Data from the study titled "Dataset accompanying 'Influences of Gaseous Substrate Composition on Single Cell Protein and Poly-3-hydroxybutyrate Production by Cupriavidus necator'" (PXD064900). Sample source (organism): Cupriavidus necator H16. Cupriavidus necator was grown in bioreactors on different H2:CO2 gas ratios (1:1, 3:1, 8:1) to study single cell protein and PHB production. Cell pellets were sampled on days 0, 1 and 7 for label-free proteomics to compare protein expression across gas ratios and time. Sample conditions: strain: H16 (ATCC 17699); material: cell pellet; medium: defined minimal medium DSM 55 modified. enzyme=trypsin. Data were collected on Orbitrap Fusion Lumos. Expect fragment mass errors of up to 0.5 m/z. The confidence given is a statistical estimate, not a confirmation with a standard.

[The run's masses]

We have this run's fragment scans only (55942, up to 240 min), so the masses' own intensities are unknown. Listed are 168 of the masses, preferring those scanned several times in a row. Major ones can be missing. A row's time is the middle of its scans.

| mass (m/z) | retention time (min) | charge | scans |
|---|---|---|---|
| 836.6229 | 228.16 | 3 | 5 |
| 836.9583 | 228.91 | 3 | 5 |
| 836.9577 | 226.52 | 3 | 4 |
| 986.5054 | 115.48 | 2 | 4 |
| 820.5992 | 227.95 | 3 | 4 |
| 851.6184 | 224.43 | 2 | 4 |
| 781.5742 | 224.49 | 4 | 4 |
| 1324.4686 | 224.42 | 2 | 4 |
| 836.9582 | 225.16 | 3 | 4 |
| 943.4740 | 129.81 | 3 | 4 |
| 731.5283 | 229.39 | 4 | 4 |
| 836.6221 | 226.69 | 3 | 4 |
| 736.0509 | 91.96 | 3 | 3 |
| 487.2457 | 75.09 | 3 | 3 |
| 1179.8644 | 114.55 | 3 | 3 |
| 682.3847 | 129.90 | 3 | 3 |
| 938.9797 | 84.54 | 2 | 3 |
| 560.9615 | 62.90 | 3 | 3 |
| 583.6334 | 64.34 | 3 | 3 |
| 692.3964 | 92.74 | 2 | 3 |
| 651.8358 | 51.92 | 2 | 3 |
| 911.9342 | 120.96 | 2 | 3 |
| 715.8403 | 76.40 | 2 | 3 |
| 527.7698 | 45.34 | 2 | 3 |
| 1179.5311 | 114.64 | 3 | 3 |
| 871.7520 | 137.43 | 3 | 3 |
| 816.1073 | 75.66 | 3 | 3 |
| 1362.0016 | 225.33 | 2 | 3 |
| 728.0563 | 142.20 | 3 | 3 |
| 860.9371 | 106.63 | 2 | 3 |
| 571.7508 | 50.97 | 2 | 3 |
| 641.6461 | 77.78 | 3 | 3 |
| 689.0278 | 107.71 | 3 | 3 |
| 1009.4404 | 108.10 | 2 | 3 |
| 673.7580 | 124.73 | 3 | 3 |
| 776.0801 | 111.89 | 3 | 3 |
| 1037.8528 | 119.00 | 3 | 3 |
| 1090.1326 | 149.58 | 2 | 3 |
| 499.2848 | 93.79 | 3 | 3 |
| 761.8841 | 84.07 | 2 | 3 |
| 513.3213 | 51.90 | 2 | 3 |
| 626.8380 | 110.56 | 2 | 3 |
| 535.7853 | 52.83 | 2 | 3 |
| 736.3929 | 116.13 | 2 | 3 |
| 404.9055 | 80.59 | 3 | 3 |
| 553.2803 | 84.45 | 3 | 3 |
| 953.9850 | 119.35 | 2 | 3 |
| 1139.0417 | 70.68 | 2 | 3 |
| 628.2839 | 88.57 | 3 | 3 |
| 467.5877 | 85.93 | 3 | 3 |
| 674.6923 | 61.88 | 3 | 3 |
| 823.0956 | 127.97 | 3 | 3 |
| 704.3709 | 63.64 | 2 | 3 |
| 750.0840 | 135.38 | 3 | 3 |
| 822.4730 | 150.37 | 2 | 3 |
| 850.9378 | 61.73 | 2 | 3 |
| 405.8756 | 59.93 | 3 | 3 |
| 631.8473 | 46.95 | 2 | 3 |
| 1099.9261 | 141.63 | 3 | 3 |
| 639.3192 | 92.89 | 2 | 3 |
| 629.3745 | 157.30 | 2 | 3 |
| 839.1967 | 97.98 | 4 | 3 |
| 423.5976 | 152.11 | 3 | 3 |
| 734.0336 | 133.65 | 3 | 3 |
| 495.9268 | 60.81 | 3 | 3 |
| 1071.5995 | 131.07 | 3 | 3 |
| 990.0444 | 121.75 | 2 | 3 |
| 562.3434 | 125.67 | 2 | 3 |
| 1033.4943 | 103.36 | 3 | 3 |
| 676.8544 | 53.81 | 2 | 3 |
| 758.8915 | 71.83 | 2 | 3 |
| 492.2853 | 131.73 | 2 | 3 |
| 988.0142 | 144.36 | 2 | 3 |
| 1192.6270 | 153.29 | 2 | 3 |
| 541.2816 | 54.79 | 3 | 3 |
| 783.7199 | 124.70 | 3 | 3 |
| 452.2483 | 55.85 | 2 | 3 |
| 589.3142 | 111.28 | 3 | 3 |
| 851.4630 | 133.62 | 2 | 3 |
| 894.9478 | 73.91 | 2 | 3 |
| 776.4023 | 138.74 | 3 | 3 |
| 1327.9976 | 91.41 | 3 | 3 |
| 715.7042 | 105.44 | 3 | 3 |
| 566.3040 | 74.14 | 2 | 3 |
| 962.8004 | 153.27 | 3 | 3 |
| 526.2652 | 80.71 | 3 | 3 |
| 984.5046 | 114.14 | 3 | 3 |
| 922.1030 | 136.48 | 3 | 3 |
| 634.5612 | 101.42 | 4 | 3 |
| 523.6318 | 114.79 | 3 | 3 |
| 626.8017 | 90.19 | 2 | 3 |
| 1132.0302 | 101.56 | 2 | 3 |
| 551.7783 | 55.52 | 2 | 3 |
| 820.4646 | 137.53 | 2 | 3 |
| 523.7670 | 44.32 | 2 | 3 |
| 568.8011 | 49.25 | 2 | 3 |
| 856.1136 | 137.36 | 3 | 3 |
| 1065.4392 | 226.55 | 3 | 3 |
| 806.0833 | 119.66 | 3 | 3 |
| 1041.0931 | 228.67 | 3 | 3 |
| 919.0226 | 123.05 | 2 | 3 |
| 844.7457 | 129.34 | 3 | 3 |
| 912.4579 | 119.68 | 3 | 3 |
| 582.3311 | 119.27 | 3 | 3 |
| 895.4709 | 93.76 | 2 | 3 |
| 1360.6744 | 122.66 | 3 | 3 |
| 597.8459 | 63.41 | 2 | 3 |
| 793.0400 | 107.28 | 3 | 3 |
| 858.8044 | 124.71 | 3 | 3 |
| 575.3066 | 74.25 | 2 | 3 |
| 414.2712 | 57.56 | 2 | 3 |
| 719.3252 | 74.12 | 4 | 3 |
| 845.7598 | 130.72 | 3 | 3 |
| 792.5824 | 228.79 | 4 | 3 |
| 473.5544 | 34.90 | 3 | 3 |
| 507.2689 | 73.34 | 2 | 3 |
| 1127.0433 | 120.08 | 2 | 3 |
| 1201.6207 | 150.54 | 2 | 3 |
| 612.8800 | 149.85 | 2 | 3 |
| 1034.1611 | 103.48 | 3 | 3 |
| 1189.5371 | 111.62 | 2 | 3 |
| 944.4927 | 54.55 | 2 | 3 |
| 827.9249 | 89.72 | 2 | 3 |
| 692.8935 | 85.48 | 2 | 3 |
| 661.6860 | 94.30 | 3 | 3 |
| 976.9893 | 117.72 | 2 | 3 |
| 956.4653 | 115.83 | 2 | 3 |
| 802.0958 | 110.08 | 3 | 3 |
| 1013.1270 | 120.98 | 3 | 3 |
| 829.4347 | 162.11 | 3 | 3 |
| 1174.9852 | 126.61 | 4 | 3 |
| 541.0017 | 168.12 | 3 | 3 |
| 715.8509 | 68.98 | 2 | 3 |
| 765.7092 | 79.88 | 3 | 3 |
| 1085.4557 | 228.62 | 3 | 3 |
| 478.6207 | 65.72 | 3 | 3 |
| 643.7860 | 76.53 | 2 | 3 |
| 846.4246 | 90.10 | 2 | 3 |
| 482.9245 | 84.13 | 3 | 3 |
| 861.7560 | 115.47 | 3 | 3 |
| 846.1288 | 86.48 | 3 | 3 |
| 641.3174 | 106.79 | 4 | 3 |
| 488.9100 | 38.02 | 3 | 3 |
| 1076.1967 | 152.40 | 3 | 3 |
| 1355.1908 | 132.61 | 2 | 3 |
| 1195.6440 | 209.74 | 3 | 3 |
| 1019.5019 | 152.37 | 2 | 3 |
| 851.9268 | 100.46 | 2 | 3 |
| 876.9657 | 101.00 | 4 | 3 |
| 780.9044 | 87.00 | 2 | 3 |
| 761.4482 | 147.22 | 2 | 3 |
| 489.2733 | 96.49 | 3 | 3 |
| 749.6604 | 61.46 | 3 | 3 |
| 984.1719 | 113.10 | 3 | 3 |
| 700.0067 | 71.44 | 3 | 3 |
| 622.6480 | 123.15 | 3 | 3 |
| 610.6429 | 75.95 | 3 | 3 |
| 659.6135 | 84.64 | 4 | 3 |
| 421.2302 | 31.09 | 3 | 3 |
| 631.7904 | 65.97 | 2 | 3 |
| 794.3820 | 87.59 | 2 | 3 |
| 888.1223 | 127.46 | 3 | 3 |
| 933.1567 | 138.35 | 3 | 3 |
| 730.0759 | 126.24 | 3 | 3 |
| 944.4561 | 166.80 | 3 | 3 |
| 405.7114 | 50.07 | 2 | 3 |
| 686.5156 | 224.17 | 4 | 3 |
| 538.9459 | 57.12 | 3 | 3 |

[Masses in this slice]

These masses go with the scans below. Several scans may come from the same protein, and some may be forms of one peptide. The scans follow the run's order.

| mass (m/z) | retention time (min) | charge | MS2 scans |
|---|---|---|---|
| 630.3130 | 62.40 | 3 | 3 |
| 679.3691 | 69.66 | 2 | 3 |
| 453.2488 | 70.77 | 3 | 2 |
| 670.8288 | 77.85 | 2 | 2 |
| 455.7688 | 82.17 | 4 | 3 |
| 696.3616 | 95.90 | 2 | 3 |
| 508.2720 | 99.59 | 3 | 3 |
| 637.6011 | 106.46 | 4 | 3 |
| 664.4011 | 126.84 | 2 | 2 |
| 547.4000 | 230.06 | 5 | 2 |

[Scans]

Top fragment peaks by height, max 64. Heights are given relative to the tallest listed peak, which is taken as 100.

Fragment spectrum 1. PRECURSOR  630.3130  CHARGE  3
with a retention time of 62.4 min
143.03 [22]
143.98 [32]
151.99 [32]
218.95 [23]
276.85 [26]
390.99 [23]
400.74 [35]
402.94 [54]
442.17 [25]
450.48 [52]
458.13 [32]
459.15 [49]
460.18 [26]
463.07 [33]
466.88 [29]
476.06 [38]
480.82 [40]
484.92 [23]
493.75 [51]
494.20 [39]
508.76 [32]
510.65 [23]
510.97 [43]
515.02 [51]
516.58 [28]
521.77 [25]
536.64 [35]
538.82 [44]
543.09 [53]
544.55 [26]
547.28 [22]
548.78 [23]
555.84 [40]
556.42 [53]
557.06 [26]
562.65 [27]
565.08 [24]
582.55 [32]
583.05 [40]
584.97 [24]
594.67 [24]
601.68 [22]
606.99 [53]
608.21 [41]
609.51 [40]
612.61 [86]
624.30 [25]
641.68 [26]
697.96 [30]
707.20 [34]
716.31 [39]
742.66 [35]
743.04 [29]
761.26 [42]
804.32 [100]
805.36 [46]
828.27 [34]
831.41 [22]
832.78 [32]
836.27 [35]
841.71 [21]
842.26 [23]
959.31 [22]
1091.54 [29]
Ion assignments:
y(7): 804.32
y(10) +TAD: 1091.54
y(14)^2: 742.66
b(2) +AA: 143.03
b(5) +M(ox)DA: 476.06
b(9)^2: 450.48
b(11)^2 +AD: 543.09
b(13)^2 +PV: 641.68
b(14)^2 +L: 697.96
y(6) or y(13)^2: 707.20
parent-H2O^3: 624.30
y(7) iso1: 805.36
Sequence: AAM(ox)DAGKHTADPVLSNFK 0.99
From: 2-oxoglutarate dehydrogenase E1 component (odhA, Q59106)

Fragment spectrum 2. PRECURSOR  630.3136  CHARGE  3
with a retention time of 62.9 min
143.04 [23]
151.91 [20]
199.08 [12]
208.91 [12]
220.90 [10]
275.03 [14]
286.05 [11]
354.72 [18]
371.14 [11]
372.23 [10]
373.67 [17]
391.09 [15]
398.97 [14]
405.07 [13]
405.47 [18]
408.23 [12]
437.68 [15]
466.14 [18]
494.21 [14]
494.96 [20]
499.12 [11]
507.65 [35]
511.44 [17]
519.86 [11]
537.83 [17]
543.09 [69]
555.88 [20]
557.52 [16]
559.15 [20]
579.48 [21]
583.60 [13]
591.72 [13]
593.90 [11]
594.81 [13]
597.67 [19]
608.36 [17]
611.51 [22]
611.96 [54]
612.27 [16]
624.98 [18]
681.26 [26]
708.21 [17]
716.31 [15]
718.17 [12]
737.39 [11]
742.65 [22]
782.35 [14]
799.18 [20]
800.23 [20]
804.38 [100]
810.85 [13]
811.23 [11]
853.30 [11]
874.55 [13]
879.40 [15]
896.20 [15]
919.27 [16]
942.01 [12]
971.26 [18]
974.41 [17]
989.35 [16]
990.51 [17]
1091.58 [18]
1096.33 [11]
The same precursor as scan 1. Shared peaks include scan 1's b(2), b(11)^2, y(7) and y(10).
Ion assignments:
y(3) +NFK: 408.23
y(5) +LS: 608.36
y(7) +PV: 804.38
y(9) +AD: 990.51
y(10) +T: 1091.58
b(2) +AA: 143.04
b(4) +M(ox)D: 405.07
b(11)^2: 543.09
b(12)^2 +P: 591.72
Sequence: AAM(ox)DAGKHTADPVLSNFK 0.99
From: 2-oxoglutarate dehydrogenase E1 component (odhA, Q59106)

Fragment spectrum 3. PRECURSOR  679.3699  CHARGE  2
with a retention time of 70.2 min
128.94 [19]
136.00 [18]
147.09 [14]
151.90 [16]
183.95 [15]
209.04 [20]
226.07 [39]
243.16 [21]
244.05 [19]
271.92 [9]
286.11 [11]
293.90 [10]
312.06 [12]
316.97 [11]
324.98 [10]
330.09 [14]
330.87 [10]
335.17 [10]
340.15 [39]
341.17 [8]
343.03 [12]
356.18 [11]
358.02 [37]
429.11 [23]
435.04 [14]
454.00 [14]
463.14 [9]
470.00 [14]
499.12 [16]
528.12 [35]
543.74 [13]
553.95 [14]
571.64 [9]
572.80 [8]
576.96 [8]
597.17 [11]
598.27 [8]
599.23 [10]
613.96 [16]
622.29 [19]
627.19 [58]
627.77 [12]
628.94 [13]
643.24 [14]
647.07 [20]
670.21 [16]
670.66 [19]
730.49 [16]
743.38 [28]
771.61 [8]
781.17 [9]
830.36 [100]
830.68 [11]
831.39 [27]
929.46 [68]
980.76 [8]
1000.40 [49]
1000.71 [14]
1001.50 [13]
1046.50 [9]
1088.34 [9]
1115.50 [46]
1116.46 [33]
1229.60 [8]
Ion assignments:
y(1) +K: 147.09
y(7): 743.38
y(8) +S: 830.36
y(9) +V: 929.46
y(10) +A: 1000.40
y(11) +D: 1115.50
y(12)^2 +K: 622.29
b(2) +NK: 243.16
b(3) +D: 358.02
b(4) +A: 429.11
b(5) +V: 528.12
y(1)-H2O: 128.94
b(2)-NH3: 226.07
b(3)-H2O: 340.15
b(6)-H2O: 597.17
a(3): 330.09
parent-H2O^2: 670.21
y(11) iso1: 1116.46
Sequence: NKDAVSPLSDLAK 0.99
From: 2-oxoglutarate dehydrogenase E1 component (odhA, Q59106)

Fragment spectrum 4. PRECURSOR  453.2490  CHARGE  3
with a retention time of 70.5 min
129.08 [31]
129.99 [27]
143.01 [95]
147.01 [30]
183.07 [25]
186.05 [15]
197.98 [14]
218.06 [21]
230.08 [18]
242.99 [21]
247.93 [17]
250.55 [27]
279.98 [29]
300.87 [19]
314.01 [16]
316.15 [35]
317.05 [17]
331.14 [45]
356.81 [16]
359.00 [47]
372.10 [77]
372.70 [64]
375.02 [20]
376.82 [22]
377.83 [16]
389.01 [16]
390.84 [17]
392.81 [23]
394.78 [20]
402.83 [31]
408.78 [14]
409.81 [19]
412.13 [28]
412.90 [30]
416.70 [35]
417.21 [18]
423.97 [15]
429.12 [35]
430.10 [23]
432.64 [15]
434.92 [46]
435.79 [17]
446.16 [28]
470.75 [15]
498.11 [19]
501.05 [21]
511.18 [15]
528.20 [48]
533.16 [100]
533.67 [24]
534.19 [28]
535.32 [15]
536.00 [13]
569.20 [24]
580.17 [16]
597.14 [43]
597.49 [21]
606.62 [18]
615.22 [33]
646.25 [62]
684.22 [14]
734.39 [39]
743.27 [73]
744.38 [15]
The same neutral mass as scan 3, in a different charge state and at about the same time. Recurring here: scan 3's b(2), b(4), b(5), y(1) and y(7).
Ion assignments:
y(1) +K: 147.01
y(2) +A: 218.06
y(3) +L: 331.14
y(4) +D: 446.16
y(5) +S: 533.16
y(6) +L: 646.25
y(7) +P: 743.27
y(7)^2: 372.10
b(2) +NK: 242.99
b(4) +DA: 429.12
b(5) +V: 528.20
b(6) +S: 615.22
b(7)^2 +P: 356.81
y(1)-H2O: 129.08
b(4)-NH3: 412.13
b(5)-NH3: 511.18
y(7) iso1: 744.38
Sequence: NKDAVSPLSDLAK 0.99
From: 2-oxoglutarate dehydrogenase E1 component (odhA, Q59106)

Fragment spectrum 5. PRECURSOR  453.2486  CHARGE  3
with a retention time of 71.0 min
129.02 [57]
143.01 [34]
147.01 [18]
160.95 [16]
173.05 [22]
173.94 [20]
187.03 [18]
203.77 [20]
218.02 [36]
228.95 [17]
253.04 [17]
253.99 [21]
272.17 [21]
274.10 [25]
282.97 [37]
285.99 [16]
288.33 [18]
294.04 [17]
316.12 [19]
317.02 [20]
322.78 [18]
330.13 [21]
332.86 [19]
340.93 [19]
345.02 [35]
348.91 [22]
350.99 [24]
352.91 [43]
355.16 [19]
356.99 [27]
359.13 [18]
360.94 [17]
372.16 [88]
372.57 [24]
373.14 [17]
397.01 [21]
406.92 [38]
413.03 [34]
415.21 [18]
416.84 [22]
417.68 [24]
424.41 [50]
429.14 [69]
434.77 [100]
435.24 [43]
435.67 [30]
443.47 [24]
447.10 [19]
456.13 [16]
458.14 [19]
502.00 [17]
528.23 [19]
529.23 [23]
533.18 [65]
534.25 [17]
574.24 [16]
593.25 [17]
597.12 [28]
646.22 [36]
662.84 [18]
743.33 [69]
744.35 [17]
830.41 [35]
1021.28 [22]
The same precursor as scan 4. Recurring here: scan 4's b(4), b(5), y(1), y(2), y(5), y(6), y(7) and y(7)^2.
Ion assignments:
y(1) +K: 147.01
y(2) +A: 218.02
y(5) +SDL: 533.18
y(6) +L: 646.22
y(7) +P: 743.33
y(7)^2: 372.16
y(8) +S: 830.41
b(4): 429.14
b(5) +V: 528.23
b(8)^2 +SPL: 413.03
y(1)-H2O: 129.02
a(3): 330.13
y(5) iso1: 534.25
y(7) iso1: 744.35
Sequence: NKDAVSPLSDLAK 0.99
From: 2-oxoglutarate dehydrogenase E1 component (odhA, Q59106)

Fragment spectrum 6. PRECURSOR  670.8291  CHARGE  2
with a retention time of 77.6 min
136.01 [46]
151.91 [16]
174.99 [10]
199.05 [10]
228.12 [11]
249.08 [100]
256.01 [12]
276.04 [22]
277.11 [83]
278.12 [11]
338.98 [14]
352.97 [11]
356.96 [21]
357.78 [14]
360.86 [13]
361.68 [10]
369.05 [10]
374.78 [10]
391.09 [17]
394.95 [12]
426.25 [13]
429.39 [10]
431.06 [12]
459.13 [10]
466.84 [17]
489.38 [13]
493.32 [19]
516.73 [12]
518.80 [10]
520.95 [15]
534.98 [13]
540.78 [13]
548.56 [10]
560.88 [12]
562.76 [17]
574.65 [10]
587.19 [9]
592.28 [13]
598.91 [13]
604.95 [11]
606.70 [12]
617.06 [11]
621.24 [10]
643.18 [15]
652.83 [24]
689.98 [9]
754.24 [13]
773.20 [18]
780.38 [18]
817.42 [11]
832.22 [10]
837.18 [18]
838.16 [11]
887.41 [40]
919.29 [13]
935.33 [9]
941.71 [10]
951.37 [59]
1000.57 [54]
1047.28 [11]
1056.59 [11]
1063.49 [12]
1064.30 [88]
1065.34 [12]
Ion assignments:
y(1) +R: 174.99
y(2) +T: 276.04
y(3) +D: 391.09
y(6) +EM(ox)I: 780.38
y(8) +NG: 951.37
y(9) +L: 1064.30
b(2) +YI: 277.11
a(2): 249.08
y(7) or b(7): 837.18
b(9)-H2O or y(9)-NH3: 1047.28
Sequence: YILNGEM(ox)IDTR 0.99
From: Thiol:disulfide interchange protein (H16_A3331, Q0K6H1)

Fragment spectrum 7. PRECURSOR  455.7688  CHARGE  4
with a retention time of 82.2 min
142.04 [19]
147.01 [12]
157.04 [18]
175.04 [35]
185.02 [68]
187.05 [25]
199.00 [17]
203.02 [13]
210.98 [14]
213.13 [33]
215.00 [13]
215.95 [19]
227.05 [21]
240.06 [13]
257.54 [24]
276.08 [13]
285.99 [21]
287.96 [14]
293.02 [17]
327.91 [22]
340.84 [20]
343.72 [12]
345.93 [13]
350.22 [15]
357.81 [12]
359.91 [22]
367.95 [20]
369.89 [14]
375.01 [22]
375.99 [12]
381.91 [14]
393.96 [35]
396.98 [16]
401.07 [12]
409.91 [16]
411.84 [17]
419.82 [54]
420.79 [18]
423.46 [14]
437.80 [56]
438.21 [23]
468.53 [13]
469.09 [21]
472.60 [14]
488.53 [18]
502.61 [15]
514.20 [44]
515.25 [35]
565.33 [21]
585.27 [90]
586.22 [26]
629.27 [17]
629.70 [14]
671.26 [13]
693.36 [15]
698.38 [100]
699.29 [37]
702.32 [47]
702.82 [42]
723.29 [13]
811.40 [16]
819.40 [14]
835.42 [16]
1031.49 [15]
Ion assignments:
y(1) +K: 147.01
y(2) +E: 276.08
y(3) +V: 375.01
y(5) +PL: 585.27
y(7) +LH: 835.42
y(12)^2: 702.32
b(2) +IT: 215.00
b(5) +TTP: 514.20
b(13)^2: 723.29
a(2): 187.05
y(5) iso1: 586.22
Sequence: ITTTPETLKLHPLVEK 0.99
From: 2-oxoglutarate dehydrogenase E1 component (odhA, Q59106)

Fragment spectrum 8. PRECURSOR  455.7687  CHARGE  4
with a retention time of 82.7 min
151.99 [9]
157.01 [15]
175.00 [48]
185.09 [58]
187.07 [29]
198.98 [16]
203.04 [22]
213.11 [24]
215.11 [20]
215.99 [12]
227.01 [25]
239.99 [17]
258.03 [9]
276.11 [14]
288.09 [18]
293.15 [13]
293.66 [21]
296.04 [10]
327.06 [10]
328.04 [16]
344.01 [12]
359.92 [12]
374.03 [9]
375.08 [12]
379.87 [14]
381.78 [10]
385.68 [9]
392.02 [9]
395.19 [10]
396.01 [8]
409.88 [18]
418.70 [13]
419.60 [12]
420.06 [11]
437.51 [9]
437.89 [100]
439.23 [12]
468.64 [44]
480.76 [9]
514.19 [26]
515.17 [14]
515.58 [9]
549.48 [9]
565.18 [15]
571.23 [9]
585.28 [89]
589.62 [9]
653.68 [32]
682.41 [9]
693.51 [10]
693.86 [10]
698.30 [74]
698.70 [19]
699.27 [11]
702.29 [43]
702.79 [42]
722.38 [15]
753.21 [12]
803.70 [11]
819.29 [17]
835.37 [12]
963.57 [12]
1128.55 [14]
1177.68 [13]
Same precursor as scan 7. Shared peaks include that scan's b(2), b(5), y(2), y(3), y(5), y(7) and y(12)^2.
Ion assignments:
y(2) +EK: 276.11
y(3) +V: 375.08
y(5) +PL: 585.28
y(5)^2: 293.15
y(6) +H: 722.38
y(7) +L: 835.37
y(8) +K: 963.57
y(10) +TL: 1177.68
y(10)^2: 589.62
y(11)^2 +E: 653.68
y(12)^2 +P: 702.29
y(12)^3: 468.64
y(13)^2 +T: 753.21
y(14)^2 +T: 803.70
b(2) +IT: 215.11
b(5) +TTP: 514.19
a(2): 187.07
a(3): 288.09
Sequence: ITTTPETLKLHPLVEK 0.99
From: 2-oxoglutarate dehydrogenase E1 component (odhA, Q59106)

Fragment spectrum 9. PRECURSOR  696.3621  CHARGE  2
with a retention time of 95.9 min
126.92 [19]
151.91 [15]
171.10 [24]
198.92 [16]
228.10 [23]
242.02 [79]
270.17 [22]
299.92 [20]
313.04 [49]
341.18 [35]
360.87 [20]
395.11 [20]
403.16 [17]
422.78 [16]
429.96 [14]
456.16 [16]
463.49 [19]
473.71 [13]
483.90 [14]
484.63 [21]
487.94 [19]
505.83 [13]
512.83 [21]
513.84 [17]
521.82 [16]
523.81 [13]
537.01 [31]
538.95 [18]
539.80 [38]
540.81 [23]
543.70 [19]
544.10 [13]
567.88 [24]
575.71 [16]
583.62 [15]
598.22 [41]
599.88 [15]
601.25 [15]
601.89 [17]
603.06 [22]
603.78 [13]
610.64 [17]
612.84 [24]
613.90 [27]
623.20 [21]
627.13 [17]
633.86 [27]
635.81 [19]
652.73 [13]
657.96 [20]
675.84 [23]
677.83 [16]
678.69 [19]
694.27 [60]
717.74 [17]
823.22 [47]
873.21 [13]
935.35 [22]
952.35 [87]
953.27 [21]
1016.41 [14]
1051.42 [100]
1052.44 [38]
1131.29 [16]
Ion assignments:
y(6): 694.27
y(7) +E: 823.22
y(8) +E: 952.35
y(9) +V: 1051.42
y(10)^2 +V: 575.71
b(2) +LG: 171.10
b(3) +A: 242.02
b(4) +V: 341.18
y(2)-H2O: 270.17
y(8)-NH3: 935.35
y(8) iso1: 953.27
y(9) iso1: 1052.44
Sequence: LGAVVEEGADYLR 0.99
From: 3-phosphoshikimate 1-carboxyvinyltransferase (aroA, Q0KDH9)

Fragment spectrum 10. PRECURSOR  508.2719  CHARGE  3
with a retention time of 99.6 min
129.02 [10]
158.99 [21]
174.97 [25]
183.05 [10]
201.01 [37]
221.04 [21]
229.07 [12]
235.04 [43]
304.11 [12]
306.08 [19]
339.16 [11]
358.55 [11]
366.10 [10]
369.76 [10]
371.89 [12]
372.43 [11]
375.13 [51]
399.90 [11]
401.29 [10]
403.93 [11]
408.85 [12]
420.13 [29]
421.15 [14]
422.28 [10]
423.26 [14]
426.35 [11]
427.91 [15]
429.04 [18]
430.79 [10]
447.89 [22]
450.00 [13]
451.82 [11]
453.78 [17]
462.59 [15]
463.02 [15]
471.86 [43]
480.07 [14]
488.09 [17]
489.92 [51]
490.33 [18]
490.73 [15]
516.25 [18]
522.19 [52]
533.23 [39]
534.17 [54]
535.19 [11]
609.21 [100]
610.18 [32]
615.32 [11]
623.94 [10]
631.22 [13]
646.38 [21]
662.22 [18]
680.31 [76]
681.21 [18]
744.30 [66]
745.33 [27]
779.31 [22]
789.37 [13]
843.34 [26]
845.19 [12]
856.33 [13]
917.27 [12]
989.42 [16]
Ion assignments:
y(1) +R: 174.97
y(2) +E: 304.11
y(3) +A: 375.13
y(4) +F: 522.19
y(5) +S: 609.21
y(6) +A: 680.31
y(7) +V: 779.31
y(9) +PI: 989.42
b(2) +DI: 229.07
b(5) +PHA: 534.17
b(6) +P: 631.22
b(7) +I: 744.30
b(8) +V: 843.34
y(6)-H2O: 662.22
a(2): 201.01
b(5) iso1: 535.19
y(5) iso1: 610.18
y(6) iso1: 681.21
b(7) iso1: 745.33
Sequence: DIPHAPIVASFAER 0.99
From: 2-oxoglutarate dehydrogenase E1 component (odhA, Q59106)

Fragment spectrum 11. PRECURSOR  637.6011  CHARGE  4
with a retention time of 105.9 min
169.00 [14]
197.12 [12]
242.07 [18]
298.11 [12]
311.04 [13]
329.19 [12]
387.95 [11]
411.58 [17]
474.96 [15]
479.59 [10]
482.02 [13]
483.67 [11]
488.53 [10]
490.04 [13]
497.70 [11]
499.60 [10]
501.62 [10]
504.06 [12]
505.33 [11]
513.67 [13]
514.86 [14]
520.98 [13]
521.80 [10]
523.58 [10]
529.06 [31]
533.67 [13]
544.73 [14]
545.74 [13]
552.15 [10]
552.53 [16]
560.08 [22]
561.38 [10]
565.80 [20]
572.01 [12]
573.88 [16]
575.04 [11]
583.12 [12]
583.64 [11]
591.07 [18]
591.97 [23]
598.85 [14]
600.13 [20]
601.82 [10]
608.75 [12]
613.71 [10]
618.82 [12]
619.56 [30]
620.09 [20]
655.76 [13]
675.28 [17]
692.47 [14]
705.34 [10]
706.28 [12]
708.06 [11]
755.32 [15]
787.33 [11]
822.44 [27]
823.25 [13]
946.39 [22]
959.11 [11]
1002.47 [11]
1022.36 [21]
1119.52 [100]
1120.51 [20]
Ion assignments:
y(6): 675.28
y(7) +F: 822.44
y(9) +AE: 1022.36
y(10) +P: 1119.52
y(14)^2: 787.33
b(2) +KL: 242.07
b(5) +YAD: 591.07
b(11)^2: 608.75
y(7) iso1: 823.25
y(10) iso1: 1120.51
Sequence: KLYADKLAAQNLVPAEFGDEKVK 0.99
From: 2-oxoglutarate dehydrogenase E1 component (odhA, Q59106)

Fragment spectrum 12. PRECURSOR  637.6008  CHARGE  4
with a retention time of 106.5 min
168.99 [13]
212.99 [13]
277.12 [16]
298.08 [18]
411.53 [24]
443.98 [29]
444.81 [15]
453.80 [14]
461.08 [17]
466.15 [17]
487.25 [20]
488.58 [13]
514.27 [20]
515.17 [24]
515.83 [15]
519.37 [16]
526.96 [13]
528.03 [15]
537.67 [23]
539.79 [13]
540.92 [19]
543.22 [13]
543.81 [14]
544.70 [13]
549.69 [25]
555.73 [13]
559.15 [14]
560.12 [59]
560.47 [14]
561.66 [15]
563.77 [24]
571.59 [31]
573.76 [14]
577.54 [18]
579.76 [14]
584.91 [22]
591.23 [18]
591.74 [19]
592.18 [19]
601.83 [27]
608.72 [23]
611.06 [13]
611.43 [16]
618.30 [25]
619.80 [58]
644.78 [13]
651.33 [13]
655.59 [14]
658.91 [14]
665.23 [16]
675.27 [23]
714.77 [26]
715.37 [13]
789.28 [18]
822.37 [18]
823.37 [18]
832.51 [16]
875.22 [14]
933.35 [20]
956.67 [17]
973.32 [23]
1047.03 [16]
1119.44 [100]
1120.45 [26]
The same precursor as scan 11. The peaks in common include scan 11's b(5), b(11)^2, y(6), y(7) and y(10).
Ion assignments:
y(5): 618.30
y(6) +G: 675.27
y(7) +F: 822.37
y(10) +PAE: 1119.44
y(10)^2: 560.12
b(5): 591.23
b(7) +KL: 832.51
b(11)^2: 608.72
b(12)^2 +L: 665.23
y(10) iso1: 1120.45
Sequence: KLYADKLAAQNLVPAEFGDEKVK 0.90
From: 2-oxoglutarate dehydrogenase E1 component (odhA, Q59106)

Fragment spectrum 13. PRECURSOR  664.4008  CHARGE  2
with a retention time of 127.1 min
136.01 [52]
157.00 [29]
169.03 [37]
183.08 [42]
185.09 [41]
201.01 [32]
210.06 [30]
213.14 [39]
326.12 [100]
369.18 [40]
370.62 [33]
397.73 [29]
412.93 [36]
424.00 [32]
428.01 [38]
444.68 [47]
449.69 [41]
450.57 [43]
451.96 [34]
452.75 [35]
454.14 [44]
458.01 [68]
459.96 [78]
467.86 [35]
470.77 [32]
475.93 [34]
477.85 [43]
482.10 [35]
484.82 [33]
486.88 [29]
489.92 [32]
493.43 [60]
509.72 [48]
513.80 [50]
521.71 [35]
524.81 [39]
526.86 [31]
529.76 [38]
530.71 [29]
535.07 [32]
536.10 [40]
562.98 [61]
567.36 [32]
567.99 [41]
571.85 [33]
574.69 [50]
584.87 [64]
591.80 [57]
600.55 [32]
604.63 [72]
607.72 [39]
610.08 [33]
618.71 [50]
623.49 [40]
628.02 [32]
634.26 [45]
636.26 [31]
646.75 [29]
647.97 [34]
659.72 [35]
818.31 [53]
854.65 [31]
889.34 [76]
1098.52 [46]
Ion assignments:
y(6): 634.26
y(8) +AL: 818.31
y(9) +A: 889.34
b(2) +VL: 213.14
b(3) +L: 326.12
y(1)-H2O: 157.00
a(2): 185.09
Sequence: VLLLAALATGETR 0.99
From: 3-phosphoshikimate 1-carboxyvinyltransferase (aroA, Q0KDH9)

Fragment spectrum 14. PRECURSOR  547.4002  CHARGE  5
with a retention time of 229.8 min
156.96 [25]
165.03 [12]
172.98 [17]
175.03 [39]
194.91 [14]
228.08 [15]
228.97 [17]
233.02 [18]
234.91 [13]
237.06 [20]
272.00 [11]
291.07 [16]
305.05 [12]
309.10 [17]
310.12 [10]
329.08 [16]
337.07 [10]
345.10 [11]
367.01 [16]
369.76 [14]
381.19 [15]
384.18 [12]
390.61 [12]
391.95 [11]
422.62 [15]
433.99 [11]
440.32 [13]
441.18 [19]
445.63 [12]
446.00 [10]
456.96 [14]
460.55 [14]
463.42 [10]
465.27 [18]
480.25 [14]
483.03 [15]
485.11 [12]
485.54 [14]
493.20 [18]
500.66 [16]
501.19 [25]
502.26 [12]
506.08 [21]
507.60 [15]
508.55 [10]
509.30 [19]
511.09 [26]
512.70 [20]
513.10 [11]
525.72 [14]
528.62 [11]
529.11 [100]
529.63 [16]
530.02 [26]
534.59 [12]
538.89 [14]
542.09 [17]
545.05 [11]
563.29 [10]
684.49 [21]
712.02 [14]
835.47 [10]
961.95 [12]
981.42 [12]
Ion assignments: no ion series assigned
Sequence: no confident match

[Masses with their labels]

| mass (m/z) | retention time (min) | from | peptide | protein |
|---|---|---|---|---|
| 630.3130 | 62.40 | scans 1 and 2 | AAM(ox)DAGKHTADPVLSNFK | odhA |
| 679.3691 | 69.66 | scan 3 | NKDAVSPLSDLAK | odhA |
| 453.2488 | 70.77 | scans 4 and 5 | NKDAVSPLSDLAK | odhA |
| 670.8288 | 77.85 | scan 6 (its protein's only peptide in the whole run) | YILNGEM(ox)IDTR | Thiol:disulfide interchange protein (Q0K6H1) (rests on one peptide) |
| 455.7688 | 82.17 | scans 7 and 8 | ITTTPETLKLHPLVEK | odhA |
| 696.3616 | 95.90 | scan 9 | LGAVVEEGADYLR | aroA |
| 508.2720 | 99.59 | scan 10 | DIPHAPIVASFAER | odhA |
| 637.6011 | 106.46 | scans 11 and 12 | KLYADKLAAQNLVPAEFGDEKVK | odhA |
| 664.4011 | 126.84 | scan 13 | VLLLAALATGETR | aroA |
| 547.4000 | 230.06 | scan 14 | unknown | - |

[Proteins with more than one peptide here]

- Scans 1, 2, 3, 4, 5, 7, 8, 10, 11 and 12: 5 peptides of 2-oxoglutarate dehydrogenase E1 component (odhA, Q59106). These scans cover residues 57-70, 489-511, 515-532, 567-582 and 794-806 of its 950 residues.
- Scans 9 and 13: 2 peptides of 3-phosphoshikimate 1-carboxyvinyltransferase (aroA, Q0KDH9). These scans cover residues 28-40 and 362-374 of its 434 residues.